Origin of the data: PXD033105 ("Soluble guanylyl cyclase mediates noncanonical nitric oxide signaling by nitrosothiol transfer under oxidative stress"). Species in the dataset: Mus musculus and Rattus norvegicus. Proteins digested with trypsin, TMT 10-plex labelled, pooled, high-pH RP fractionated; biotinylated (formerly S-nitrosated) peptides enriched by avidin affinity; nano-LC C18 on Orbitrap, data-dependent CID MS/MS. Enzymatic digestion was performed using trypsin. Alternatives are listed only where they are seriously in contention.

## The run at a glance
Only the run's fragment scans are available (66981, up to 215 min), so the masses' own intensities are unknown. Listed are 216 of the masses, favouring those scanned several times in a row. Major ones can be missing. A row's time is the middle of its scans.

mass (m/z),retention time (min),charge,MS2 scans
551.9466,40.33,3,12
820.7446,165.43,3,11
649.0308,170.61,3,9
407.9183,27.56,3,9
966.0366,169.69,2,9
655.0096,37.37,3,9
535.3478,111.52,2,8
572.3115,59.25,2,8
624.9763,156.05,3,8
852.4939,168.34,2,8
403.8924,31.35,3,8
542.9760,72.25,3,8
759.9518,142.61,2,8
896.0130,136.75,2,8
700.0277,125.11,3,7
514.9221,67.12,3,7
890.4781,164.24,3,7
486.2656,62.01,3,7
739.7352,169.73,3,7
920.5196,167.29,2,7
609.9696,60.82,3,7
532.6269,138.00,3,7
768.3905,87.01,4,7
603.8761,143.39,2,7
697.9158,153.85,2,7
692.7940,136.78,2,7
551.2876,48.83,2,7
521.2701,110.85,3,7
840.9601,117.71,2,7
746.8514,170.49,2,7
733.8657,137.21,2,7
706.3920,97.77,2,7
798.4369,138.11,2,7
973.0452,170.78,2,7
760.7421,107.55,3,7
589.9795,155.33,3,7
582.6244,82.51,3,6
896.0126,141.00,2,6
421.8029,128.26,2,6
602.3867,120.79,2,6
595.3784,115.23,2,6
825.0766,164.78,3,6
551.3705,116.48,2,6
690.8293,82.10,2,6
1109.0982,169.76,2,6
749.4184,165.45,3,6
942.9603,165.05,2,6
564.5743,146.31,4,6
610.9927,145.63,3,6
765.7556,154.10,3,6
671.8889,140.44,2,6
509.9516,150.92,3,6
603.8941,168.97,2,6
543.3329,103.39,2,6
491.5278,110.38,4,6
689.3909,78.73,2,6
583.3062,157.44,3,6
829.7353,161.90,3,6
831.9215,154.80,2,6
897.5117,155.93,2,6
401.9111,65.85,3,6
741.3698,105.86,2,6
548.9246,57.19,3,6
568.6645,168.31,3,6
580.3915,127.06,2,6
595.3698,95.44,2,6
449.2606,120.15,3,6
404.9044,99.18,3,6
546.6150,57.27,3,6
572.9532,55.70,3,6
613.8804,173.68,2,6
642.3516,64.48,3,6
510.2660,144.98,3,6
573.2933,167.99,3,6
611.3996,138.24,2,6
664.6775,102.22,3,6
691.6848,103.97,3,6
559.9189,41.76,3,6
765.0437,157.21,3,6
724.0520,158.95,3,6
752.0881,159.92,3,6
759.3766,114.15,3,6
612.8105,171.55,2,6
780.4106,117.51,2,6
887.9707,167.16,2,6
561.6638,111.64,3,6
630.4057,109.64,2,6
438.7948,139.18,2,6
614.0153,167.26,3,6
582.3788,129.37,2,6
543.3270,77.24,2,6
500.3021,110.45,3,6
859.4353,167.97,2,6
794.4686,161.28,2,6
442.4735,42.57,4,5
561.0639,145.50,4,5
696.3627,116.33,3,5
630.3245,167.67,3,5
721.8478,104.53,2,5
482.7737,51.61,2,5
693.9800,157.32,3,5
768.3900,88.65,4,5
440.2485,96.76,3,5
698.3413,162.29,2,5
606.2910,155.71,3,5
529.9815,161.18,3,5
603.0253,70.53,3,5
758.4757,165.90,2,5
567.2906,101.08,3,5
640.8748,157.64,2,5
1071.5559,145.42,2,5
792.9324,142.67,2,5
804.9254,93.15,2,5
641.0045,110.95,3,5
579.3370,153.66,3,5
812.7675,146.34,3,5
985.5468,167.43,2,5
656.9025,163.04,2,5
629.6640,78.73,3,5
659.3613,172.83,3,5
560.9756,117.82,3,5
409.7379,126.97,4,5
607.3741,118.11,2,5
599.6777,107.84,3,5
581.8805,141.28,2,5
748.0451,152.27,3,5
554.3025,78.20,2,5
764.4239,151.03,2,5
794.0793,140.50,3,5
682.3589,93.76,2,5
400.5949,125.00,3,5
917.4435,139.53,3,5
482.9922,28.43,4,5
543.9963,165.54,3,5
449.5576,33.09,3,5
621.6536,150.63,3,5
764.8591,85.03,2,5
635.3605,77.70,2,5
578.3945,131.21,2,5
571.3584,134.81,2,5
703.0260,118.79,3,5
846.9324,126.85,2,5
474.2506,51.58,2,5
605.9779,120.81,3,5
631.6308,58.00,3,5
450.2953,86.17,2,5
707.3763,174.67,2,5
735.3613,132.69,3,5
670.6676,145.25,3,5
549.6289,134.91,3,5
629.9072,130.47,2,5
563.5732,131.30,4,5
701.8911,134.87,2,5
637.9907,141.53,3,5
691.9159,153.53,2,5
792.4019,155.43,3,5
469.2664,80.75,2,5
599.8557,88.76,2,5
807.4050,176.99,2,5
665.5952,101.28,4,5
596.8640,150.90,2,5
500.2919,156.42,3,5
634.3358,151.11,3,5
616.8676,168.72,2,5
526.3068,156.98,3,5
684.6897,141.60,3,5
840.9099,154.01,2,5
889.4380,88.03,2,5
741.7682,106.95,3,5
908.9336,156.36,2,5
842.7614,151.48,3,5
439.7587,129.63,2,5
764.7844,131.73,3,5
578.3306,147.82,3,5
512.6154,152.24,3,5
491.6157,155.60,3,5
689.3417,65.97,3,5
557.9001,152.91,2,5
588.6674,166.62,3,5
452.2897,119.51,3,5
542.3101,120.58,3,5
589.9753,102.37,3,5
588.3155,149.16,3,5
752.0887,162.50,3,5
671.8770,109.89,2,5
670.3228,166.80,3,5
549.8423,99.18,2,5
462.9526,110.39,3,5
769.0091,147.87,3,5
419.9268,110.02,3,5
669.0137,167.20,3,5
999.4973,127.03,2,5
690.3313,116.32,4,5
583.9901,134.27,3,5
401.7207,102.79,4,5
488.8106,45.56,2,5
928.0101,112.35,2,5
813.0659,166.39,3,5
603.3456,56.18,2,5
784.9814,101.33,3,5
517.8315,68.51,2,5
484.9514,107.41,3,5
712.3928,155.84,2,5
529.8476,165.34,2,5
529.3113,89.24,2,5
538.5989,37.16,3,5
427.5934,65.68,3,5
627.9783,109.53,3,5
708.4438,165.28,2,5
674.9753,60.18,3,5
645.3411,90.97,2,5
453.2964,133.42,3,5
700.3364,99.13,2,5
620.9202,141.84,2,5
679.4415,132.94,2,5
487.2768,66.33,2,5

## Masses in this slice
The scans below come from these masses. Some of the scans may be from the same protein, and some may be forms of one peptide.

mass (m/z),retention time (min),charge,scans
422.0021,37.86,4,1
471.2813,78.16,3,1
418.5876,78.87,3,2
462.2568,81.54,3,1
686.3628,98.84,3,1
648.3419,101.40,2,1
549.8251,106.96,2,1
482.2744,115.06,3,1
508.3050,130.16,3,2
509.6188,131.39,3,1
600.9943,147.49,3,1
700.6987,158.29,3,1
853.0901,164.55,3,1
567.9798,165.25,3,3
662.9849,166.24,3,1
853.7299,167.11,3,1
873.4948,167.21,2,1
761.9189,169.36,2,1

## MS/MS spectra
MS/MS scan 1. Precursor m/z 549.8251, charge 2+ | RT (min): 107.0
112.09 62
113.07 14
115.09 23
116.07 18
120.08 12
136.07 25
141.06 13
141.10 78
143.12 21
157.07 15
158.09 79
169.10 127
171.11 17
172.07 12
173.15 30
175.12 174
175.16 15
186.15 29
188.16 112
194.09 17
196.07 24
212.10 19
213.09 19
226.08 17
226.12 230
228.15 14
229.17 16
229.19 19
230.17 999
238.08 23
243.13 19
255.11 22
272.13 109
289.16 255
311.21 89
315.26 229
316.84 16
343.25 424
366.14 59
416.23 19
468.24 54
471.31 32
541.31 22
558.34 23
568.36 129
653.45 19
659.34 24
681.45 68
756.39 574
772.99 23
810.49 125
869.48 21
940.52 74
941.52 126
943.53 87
Sequences that fit:
1) (tmt)-IPAGLENR | highly likely
Source protein: D-dopachrome decarboxylase (Ddt, P80254, Rattus norvegicus)
Labelled peaks:
175.12	y1
289.16	y2
659.34	y6
756.39	y7
343.25	b1
568.36	b4
681.45	b5
810.49	b6
158.09	y1-NH3
272.13	y2-NH3
315.26	a1
653.45	a5
541.31	prec-NH3++
141.10	PA-CO internal
143.12	GL-CO internal
169.10	PA internal
171.11	GL internal
226.12	PAG internal
243.13	LE internal
468.24	PAGLE internal
112.09	imm R-NH3
230.17	intact tag

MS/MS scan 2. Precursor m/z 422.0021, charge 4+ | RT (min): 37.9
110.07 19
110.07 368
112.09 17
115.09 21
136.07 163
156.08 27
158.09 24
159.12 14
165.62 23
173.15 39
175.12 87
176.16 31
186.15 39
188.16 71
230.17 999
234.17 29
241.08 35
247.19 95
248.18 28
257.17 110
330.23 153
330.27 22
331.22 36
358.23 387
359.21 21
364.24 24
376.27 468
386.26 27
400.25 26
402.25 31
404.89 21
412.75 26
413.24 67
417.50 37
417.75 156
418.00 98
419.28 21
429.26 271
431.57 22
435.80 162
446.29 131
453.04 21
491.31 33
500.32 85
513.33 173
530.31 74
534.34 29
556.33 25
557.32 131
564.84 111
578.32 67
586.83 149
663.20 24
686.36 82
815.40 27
Sequences that fit:
1) (tmt)-QAQEEK(tmt)HK(tmt) | almost certain
Source protein: Exportin-1 (Xpo1, Q80U96, Rattus norvegicus)
Labelled peaks:
376.27	y1
513.33	y2
257.17	y2++
435.80	y3++
500.32	y4++
564.84	y5++
358.23	b1
429.26	b2
557.32	b3
686.36	b4
815.40	b5
586.83	b6++
491.31	y4-H2O++
556.33	y5-NH3++
578.32	b6-NH3++
330.23	a1
417.50	prec-H2O++++
417.75	prec-NH3++++
110.07	imm H
230.17	intact tag
418.00	prec-NH3++++ isotope

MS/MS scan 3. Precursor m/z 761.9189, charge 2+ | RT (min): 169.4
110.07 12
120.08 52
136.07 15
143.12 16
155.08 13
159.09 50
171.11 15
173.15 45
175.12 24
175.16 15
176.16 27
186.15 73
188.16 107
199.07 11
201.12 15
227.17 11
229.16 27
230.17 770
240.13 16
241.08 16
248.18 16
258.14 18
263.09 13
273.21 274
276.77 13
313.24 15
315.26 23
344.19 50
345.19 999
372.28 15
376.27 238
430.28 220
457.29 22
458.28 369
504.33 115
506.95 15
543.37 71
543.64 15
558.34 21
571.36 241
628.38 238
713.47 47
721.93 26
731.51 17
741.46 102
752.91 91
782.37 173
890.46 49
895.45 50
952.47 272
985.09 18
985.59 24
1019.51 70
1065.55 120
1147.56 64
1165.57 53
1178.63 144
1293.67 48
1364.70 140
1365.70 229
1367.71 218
Sequences that fit:
1) (tmt)-DLLGLC(mmts)EQK(tmt) | almost certain
Source protein: Exportin-1 (Xpo1, Q80U96, Rattus norvegicus)
Labelled peaks:
376.27	y1
504.33	y2
782.37	y4
895.45	y5
952.47	y6
1065.55	y7
1178.63	y8
345.19	b1
458.28	b2
571.36	b3
628.38	b4
741.46	b5
890.46	b6
1019.51	b7
1147.56	b8
430.28	a2
543.37	a3
713.47	a5
752.91	prec-H2O++
143.12	LG-CO internal
171.11	LG internal
227.17	LL internal
263.09	LC(mmts) internal
230.17	intact tag

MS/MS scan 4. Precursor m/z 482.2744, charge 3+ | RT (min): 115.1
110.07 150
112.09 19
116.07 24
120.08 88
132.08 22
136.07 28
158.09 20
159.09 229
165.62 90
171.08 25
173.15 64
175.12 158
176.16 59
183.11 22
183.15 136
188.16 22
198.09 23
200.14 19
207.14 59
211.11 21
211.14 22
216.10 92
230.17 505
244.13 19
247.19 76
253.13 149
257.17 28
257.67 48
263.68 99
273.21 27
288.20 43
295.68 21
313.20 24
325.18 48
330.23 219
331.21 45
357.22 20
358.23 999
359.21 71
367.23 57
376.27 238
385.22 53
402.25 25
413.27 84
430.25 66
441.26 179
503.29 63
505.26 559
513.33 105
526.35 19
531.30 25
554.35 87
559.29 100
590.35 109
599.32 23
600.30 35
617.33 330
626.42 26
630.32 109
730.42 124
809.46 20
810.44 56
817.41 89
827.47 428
Sequences that fit:
1) (tmt)-QM(ox)LPLNTNIR | almost certain
Source protein: Exportin-1 (Xpo1, Q80U96, Rattus norvegicus)
Labelled peaks:
175.12	y1
288.20	y2
402.25	y3
503.29	y4
617.33	y5
730.42	y6
827.47	y7
358.23	b1
505.26	b2
158.09	y1-NH3
385.22	y3-NH3
599.32	y5-H2O
600.30	y5-NH3
809.46	y7-H2O
810.44	y7-NH3
441.26	b2-CH4SO
554.35	b3-CH4SO
330.23	a1
590.35	a3
183.15	LP-CO internal
198.09	NT-H2O internal
211.14	LP internal
216.10	NT internal
325.18	PLN internal
112.09	imm R-NH3
230.17	intact tag

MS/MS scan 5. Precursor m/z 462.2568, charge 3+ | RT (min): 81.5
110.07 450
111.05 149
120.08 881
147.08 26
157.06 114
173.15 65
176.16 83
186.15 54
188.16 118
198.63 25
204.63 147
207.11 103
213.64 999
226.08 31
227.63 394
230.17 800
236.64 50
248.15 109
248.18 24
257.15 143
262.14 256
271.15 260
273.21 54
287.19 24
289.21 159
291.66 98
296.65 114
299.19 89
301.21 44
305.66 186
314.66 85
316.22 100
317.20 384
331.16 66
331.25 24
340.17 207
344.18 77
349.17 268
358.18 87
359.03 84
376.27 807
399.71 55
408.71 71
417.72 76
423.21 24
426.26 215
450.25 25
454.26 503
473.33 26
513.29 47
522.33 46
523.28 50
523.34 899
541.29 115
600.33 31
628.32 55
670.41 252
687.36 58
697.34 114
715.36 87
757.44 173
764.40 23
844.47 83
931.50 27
Sequences that fit:
1) (tmt)-SHSSSFFK(tmt) | almost certain
Source protein: D-dopachrome decarboxylase (Ddt, P80254, Rattus norvegicus)
Labelled peaks:
376.27	y1
523.34	y2
670.41	y3
757.44	y4
844.47	y5
931.50	y6
317.20	b1
454.26	b2
227.63	b2++
541.29	b3
271.15	b3++
628.32	b4
314.66	b4++
715.36	b5
358.18	b5++
523.28	b3-H2O
262.14	b3-H2O++
305.66	b4-H2O++
697.34	b5-H2O
349.17	b5-H2O++
289.21	a1
426.26	a2
513.29	a3
600.33	a4
687.36	a5
110.07	imm H
120.08	imm F
230.17	intact tag

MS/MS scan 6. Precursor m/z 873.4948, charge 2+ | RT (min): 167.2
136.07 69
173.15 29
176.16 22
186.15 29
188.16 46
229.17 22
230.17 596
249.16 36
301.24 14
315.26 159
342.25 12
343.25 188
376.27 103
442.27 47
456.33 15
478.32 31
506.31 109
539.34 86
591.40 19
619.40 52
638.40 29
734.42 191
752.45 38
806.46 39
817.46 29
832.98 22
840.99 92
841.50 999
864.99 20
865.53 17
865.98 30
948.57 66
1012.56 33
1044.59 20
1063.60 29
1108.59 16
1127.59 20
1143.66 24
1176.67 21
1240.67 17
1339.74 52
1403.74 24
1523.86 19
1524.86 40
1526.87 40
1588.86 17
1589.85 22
Sequences that fit:
1) (tmt)-IYLDM(ox)LNVYK(tmt) | almost certain
Source protein: Exportin-1 (Xpo1, Q80U96, Rattus norvegicus)
Labelled peaks:
376.27	y1
539.34	y2
638.40	y3
752.45	y4
865.53	y5
1012.56	y6
1127.59	y7
1240.67	y8
1403.74	y9
343.25	b1
506.31	b2
619.40	b3
734.42	b4
1108.59	b7
948.57	y6-CH4SO
1063.60	y7-CH4SO
1176.67	y8-CH4SO
1339.74	y9-CH4SO
817.46	b5-CH4SO
1044.59	b7-CH4SO
1143.66	b8-CH4SO
315.26	a1
478.32	a2
591.40	a3
841.50	prec-CH4SO++
864.99	prec-NH3++
136.07	imm Y
230.17	intact tag

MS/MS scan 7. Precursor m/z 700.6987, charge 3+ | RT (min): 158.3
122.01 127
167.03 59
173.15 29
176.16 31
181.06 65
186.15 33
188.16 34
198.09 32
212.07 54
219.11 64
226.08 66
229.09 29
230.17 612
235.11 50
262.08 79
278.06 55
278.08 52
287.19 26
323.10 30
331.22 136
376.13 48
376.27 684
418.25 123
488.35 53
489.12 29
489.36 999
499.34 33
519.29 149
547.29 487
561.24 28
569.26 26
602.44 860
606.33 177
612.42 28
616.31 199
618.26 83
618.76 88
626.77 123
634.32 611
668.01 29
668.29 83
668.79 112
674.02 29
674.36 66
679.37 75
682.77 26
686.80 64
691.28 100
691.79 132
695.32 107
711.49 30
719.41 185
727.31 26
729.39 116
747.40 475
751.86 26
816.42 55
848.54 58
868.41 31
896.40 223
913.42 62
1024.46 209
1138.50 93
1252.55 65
Sequences that fit:
1) (tmt)-TSESLC(mmts)QNNM(ox)VILK(tmt) | almost certain
Source protein: Exportin-1 (Xpo1, Q80U96, Rattus norvegicus)
Labelled peaks:
376.27	y1
489.36	y2
602.44	y3
848.54	y5
331.22	b1
418.25	b2
547.29	b3
634.32	b4
747.40	b5
896.40	b6
1024.46	b7
1138.50	b8
1252.55	b9
616.31	b4-H2O
729.39	b5-H2O
519.29	a3
606.33	a4
719.41	a5
868.41	a6
679.37	prec-CH4SO+++
229.09	NN internal
262.08	NM(ox) internal
278.06	C(mmts)Q internal
376.13	NNM(ox) internal
230.17	intact tag

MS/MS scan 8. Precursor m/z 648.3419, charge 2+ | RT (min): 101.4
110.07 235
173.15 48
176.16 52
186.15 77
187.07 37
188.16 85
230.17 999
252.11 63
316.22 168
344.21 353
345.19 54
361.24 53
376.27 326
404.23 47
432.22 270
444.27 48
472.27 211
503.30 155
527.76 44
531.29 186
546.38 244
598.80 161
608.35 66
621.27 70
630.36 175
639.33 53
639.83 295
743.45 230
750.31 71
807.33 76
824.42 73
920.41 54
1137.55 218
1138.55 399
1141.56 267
Sequences that fit:
1) (tmt)-NQC(mmts)EGIK(tmt) | almost certain
Source protein: Exportin-1 (Xpo1, Q80U96, Rattus norvegicus)
Labelled peaks:
376.27	y1
546.38	y3
824.42	y5
344.21	b1
472.27	b2
621.27	b3
750.31	b4
807.33	b5
920.41	b6
316.22	a1
444.27	a2
639.33	prec-H2O++
639.83	prec-NH3++
230.17	intact tag

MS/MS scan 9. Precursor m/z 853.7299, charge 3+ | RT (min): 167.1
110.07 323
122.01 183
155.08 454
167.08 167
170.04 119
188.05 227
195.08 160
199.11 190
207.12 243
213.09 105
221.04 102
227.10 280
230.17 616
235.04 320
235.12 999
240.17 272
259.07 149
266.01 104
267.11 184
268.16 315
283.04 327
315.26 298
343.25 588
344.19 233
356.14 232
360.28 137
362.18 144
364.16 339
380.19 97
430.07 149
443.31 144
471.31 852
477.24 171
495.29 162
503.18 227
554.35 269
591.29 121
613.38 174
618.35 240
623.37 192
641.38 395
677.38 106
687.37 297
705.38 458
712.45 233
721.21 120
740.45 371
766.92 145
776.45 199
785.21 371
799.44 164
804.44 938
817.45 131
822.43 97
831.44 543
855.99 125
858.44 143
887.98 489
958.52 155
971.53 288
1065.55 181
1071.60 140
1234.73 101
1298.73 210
Sequences that fit:
1) (tmt)-LQM(ox)SVPGILNPHEIPEEM(ox)C(mmts)D | almost certain
Source protein: Exportin-1 (Xpo1, Q80U96, Rattus norvegicus)
Labelled peaks:
283.04	y2
430.07	y3
785.21	y6
343.25	b1
471.31	b2
618.35	b3
705.38	b4
804.44	b5
958.52	b7
1071.60	b8
1298.73	b10
766.92	b12++
831.44	b13++
887.98	b14++
1065.55	b17++
721.21	y6-CH4SO
554.35	b3-CH4SO
641.38	b4-CH4SO
687.37	b4-H2O
740.45	b5-CH4SO
1234.73	b10-CH4SO
315.26	a1
443.31	a2
677.38	a4
776.45	a5
155.08	PG internal
199.11	PE-CO internal
207.12	PH-CO internal
227.10	PE internal
235.12	PH internal
267.11	HE internal
268.16	PGI internal
356.14	PEE internal
362.18	HEI-H2O internal
364.16	PHE internal
380.19	HEI internal
477.24	PHEI internal
495.29	PGILN internal
503.18	PEEM(ox) internal
110.07	imm H
230.17	intact tag

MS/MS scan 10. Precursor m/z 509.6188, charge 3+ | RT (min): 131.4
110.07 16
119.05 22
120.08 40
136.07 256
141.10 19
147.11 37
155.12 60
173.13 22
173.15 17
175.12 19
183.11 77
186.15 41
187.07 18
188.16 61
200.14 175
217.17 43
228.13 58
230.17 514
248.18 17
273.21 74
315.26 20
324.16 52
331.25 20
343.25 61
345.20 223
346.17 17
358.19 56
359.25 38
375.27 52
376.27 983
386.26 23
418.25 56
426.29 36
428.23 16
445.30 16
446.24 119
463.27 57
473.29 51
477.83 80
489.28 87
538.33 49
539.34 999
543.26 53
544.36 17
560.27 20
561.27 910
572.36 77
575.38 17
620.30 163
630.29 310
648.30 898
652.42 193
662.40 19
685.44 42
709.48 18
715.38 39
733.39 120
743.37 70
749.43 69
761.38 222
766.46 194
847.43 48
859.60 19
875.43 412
Sequences that fit:
1) (tmt)-DTDSINLYK(tmt) | almost certain
Source protein: Exportin-1 (Xpo1, Q80U96, Rattus norvegicus)
Labelled peaks:
376.27	y1
539.34	y2
652.42	y3
766.46	y4
345.20	b1
446.24	b2
561.27	b3
648.30	b4
761.38	b5
875.43	b6
359.25	y1-NH3
749.43	y4-NH3
428.23	b2-H2O
543.26	b3-H2O
630.29	b4-H2O
743.37	b5-H2O
418.25	a2
620.30	a4
733.39	a5
847.43	a6
200.14	IN-CO internal
228.13	IN internal
136.07	imm Y
230.17	intact tag

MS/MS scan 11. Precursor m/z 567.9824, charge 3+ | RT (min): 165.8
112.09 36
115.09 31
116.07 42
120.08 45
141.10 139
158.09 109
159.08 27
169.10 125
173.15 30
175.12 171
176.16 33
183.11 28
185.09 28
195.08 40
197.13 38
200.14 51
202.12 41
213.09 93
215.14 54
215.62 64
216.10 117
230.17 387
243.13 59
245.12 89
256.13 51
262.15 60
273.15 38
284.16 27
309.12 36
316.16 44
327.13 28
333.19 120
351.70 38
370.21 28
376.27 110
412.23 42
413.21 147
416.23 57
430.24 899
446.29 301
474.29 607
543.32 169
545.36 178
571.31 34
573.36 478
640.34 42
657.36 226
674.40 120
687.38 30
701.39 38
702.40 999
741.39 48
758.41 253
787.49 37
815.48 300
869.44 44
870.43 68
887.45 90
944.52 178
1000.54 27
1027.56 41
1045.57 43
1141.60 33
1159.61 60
Sequences that fit:
1) (tmt)-PFVELETNLPASR | almost certain
Source protein: D-dopachrome decarboxylase (Ddt, P80254, Rattus norvegicus)
Labelled peaks:
175.12	y1
262.15	y2
333.19	y3
430.24	y4
215.62	y4++
543.32	y5
657.36	y6
758.41	y7
887.45	y8
1000.54	y9
474.29	b2
573.36	b3
702.40	b4
815.48	b5
944.52	b6
1045.57	b7
1159.61	b8
158.09	y1-NH3
245.12	y2-NH3
316.16	y3-NH3
412.23	y4-H2O
413.21	y4-NH3
640.34	y6-NH3
741.39	y7-NH3
869.44	y8-H2O
870.43	y8-NH3
1027.56	b7-H2O
1141.60	b8-H2O
446.29	a2
545.36	a3
674.40	a4
787.49	a5
141.10	PA-CO internal
159.08	AS internal
169.10	PA internal
215.14	EL-CO internal
216.10	TN internal
243.13	EL internal
256.13	PAS internal
112.09	imm R-NH3
120.08	imm F
230.17	intact tag

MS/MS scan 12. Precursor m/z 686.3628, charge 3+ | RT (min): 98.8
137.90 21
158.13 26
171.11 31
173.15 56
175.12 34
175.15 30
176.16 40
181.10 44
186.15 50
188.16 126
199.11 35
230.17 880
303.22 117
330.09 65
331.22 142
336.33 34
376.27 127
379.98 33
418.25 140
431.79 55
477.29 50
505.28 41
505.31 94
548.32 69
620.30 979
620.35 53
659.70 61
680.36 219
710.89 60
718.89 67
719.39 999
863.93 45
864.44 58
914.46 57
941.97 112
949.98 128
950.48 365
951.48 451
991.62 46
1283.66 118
Sequences that fit:
1) (tmt)-TSSDPTC(mmts)VEK(tmt)EK(tmt) | almost certain
Source protein: Exportin-1 (Xpo1, Q80U96, Rattus norvegicus)
Labelled peaks:
376.27	y1
505.31	y2
431.79	y3++
991.62	y4
719.39	y8++
863.93	y11++
331.22	b1
418.25	b2
505.28	b3
620.30	b4
303.22	a1
477.29	a3
680.36	prec-H2O+++
171.11	PT-CO internal
181.10	PT-H2O internal
199.11	PT internal
230.17	intact tag
864.44	y11++ isotope

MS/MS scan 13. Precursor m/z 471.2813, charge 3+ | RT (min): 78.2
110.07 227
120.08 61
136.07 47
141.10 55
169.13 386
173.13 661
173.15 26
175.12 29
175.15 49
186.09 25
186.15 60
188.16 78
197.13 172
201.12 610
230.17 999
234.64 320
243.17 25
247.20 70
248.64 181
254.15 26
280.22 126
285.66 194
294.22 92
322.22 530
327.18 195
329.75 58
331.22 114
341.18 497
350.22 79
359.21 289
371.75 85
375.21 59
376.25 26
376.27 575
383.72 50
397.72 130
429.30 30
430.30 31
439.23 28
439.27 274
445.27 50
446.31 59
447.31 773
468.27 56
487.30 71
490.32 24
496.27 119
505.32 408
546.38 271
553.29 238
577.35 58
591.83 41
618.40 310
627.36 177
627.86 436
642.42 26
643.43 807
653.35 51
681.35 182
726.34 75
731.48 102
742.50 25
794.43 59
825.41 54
Sequences that fit:
1) (tmt)-EHGQLLEK(tmt) | almost certain
Source protein: Exportin-1 (Xpo1, Q80U96, Rattus norvegicus)
Labelled peaks:
376.27	y1
505.32	y2
618.40	y3
731.48	y4
359.21	b1
496.27	b2
248.64	b2++
553.29	b3
681.35	b4
341.18	b4++
794.43	b5
397.72	b5++
487.30	y2-H2O
331.22	a1
468.27	a2
653.35	a4
110.07	imm H
230.17	intact tag

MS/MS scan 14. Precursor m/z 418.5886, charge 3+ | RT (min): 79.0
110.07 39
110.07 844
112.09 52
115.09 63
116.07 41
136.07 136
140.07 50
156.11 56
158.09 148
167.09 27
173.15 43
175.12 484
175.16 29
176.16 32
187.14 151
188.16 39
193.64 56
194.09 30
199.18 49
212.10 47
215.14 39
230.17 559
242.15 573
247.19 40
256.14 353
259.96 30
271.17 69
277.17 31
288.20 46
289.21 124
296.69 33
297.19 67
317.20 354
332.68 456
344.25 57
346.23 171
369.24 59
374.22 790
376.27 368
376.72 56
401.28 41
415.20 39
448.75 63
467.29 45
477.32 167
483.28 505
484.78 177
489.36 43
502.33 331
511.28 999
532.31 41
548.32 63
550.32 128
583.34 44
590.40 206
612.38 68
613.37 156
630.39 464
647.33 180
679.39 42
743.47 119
Sequences that fit:
1) (tmt)-SGHIQTLLR | almost certain
Source protein: Transmembrane emp24 domain-containing protein 5 (Tmed5, Q6AXN3, Rattus norvegicus)
Labelled peaks:
175.12	y1
288.20	y2
401.28	y3
502.33	y4
630.39	y5
743.47	y6
317.20	b1
374.22	b2
511.28	b3
256.14	b3++
376.72	b5++
158.09	y1-NH3
271.17	y2-NH3
612.38	y5-H2O
613.37	y5-NH3
289.21	a1
346.23	a2
483.28	a3
187.14	TL-CO internal
215.14	TL internal
242.15	IQ internal
110.07	imm H
112.09	imm R-NH3
230.17	intact tag

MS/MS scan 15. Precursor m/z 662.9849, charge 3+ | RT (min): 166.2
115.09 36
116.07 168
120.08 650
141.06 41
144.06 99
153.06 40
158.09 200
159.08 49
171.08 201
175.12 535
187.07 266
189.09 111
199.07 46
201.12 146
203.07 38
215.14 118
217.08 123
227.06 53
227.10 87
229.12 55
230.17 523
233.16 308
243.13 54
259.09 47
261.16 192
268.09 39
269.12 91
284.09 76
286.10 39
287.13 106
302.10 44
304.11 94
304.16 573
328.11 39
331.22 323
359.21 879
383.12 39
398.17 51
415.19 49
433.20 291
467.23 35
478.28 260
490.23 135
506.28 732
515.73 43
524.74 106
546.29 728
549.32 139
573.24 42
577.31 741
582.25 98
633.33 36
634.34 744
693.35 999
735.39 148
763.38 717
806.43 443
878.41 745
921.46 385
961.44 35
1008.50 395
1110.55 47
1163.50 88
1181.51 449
Sequences that fit:
1) (tmt)-EFAGEDTSDLFLEER | almost certain
Source protein: Exportin-1 (Xpo1, Q80U96, Rattus norvegicus)
Labelled peaks:
175.12	y1
304.16	y2
433.20	y3
546.29	y4
693.35	y5
806.43	y6
921.46	y7
1008.50	y8
359.21	b1
506.28	b2
577.31	b3
634.34	b4
763.38	b5
878.41	b6
1181.51	b9
158.09	y1-NH3
287.13	y2-NH3
415.19	y3-H2O
961.44	b7-H2O
1163.50	b9-H2O
331.22	a1
478.28	a2
549.32	a3
735.39	a5
159.08	GE-CO internal
171.08	TS-H2O internal
187.07	GE internal
189.09	TS internal
199.07	DT-H2O internal
201.12	DL-CO internal
203.07	SD internal
215.14	LE-CO internal
217.08	DT internal
229.12	DL internal
233.16	LF-CO internal
243.13	LE internal
259.09	EE internal
261.16	LF internal
284.09	GED-H2O internal
286.10	DTS-H2O internal
302.10	GED internal
304.11	DTS internal
120.08	imm F
230.17	intact tag

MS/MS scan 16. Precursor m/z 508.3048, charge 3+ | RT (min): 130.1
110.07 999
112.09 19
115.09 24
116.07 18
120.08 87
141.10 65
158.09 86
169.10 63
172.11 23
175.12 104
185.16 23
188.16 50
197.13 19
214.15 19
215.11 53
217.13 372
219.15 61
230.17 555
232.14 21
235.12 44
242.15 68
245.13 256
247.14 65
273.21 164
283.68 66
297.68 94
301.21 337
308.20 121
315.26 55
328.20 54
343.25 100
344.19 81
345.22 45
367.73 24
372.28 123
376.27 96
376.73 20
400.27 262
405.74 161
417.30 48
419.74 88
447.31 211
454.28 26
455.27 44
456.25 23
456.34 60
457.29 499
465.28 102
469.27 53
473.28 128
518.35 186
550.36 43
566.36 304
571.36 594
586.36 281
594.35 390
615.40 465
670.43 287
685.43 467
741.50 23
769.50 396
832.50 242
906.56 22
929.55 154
Sequences that fit:
1) (tmt)-AVGHPFVIQLGR | almost certain
Source protein: Exportin-1 (Xpo1, Q80U96, Rattus norvegicus)
Labelled peaks:
175.12	y1
232.14	y2
345.22	y3
473.28	y4
586.36	y5
685.43	y6
832.50	y7
929.55	y8
465.28	y8++
301.21	b1
400.27	b2
457.29	b3
594.35	b4
297.68	b4++
419.74	b6++
469.27	b7++
158.09	y1-NH3
215.11	y2-NH3
328.20	y3-NH3
455.27	y4-H2O
456.25	y4-NH3
273.21	a1
372.28	a2
566.36	a4
214.15	IQ-CO internal
217.13	PF-CO internal
219.15	FV-CO internal
235.12	HP internal
242.15	IQ internal
245.13	PF internal
247.14	FV internal
344.19	PFV internal
110.07	imm H
112.09	imm R-NH3
120.08	imm F
230.17	intact tag

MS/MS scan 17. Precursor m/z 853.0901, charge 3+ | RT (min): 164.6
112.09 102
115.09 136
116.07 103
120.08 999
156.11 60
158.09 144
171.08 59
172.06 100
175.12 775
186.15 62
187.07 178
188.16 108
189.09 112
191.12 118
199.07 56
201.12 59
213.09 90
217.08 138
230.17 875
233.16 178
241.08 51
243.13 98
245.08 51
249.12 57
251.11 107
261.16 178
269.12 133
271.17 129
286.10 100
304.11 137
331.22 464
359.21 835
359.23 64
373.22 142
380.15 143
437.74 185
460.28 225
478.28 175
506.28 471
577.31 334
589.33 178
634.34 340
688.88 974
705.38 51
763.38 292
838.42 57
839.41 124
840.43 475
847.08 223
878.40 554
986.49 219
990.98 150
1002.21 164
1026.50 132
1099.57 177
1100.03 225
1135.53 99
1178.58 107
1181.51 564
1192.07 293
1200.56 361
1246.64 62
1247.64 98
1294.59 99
Against scan 15, the neutral mass is about 570.32 Da heavier. The peaks in common include scan 15's b1, b2, b3, b4, b5, b6, b9 and y1.
Sequences that fit:
1) (tmt)-EFAGEDTSDLFLEERETALR | almost certain
Source protein: Exportin-1 (Xpo1, Q80U96, Rattus norvegicus)
Labelled peaks:
175.12	y1
359.23	y3
460.28	y4
589.33	y5
373.22	y6++
437.74	y7++
688.88	y11++
840.43	y14++
990.98	y17++
1026.50	y18++
359.21	b1
506.28	b2
577.31	b3
634.34	b4
763.38	b5
878.40	b6
1181.51	b9
1294.59	b10
1135.53	b18++
1192.07	b19++
158.09	y1-NH3
271.17	y2-NH3
986.49	y8-NH3
1099.57	y9-NH3
1246.64	y10-NH3
331.22	a1
478.28	a2
847.08	prec-H2O+++
171.08	TS-H2O internal
187.07	GE internal
189.09	TS internal
199.07	DT-H2O internal
217.08	DT internal
233.16	LF-CO internal
243.13	LE internal
245.08	ED internal
261.16	LF internal
286.10	DTS-H2O internal
304.11	DTS internal
112.09	imm R-NH3
120.08	imm F
230.17	intact tag

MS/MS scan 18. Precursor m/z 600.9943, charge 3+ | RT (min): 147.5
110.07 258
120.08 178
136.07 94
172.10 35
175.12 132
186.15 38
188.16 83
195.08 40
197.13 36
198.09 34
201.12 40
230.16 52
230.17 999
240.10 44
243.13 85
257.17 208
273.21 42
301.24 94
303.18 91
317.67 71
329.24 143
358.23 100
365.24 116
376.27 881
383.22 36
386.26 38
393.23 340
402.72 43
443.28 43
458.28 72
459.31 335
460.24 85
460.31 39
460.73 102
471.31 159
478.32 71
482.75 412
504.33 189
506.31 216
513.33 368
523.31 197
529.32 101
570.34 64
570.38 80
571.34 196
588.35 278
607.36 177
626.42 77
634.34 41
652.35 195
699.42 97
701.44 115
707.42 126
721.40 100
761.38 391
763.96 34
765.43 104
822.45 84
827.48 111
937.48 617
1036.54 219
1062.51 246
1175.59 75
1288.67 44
Sequences that fit:
1) (tmt)-YITNTDVLEM(ox)K(tmt) | almost certain
Source protein: Transmembrane emp24 domain-containing protein 5 (Tmed5, Q6AXN3, Rattus norvegicus)
Labelled peaks:
376.27	y1
523.31	y2
652.35	y3
765.43	y4
383.22	y4++
393.23	b1
506.31	b2
607.36	b3
721.40	b4
822.45	b5
937.48	b6
1036.54	b7
459.31	y2-CH4SO
588.35	y3-CH4SO
634.34	y3-H2O
317.67	y3-H2O++
701.44	y4-CH4SO
365.24	a1
478.32	a2
136.07	imm Y
230.17	intact tag
Likely co-fragmented peptide: (tmt)-VESTDVSDLLHK(tmt)/3 at m/z 601.01, with b2 458.28, y2 513.33, y3 626.42, b5 761.38, b8 1062.51, b9 1175.59, b10 1288.67

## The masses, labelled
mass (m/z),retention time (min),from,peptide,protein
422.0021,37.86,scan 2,(tmt)-QAQEEK(tmt)HK(tmt),Xpo1
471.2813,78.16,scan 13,(tmt)-EHGQLLEK(tmt),Xpo1
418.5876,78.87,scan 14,(tmt)-SGHIQTLLR,Tmed5
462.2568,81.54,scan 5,(tmt)-SHSSSFFK(tmt),Ddt
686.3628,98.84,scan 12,(tmt)-TSSDPTC(mmts)VEK(tmt)EK(tmt),Xpo1
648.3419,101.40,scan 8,(tmt)-NQC(mmts)EGIK(tmt),Xpo1
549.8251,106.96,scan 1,(tmt)-IPAGLENR,Ddt
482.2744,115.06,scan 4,(tmt)-QM(ox)LPLNTNIR,Xpo1
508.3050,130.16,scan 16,(tmt)-AVGHPFVIQLGR,Xpo1
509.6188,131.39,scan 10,(tmt)-DTDSINLYK(tmt),Xpo1
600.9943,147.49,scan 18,(tmt)-YITNTDVLEM(ox)K(tmt),Tmed5
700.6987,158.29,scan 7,(tmt)-TSESLC(mmts)QNNM(ox)VILK(tmt),Xpo1
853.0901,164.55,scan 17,(tmt)-EFAGEDTSDLFLEERETALR,Xpo1
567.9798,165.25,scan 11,(tmt)-PFVELETNLPASR,Ddt
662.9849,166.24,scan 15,(tmt)-EFAGEDTSDLFLEER,Xpo1
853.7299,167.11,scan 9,(tmt)-LQM(ox)SVPGILNPHEIPEEM(ox)C(mmts)D,Xpo1
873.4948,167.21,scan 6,(tmt)-IYLDM(ox)LNVYK(tmt),Xpo1
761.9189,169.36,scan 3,(tmt)-DLLGLC(mmts)EQK(tmt),Xpo1

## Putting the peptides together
- Scans 1, 5 and 11: 3 peptides of D-dopachrome decarboxylase (Ddt, P80254, Rattus norvegicus). These scans cover residues 2-22 and 76-83 of its 118 residues.
- Scans 2, 3, 4, 6, 7, 8, 9, 10, 12, 13, 15, 16 and 17: 13 peptides of Exportin-1 (Xpo1, Q80U96, Rattus norvegicus). These scans cover residues 97-103, 113-124, 159-172, 296-305, 332-339, 447-455, 523-531, 701-722 and 1024-1071 of its 1071 residues.
- Scans 14 and 18: 2 peptides of Transmembrane emp24 domain-containing protein 5 (Tmed5, Q6AXN3, Rattus norvegicus). These scans cover residues 142-152 and 170-178 of its 229 residues.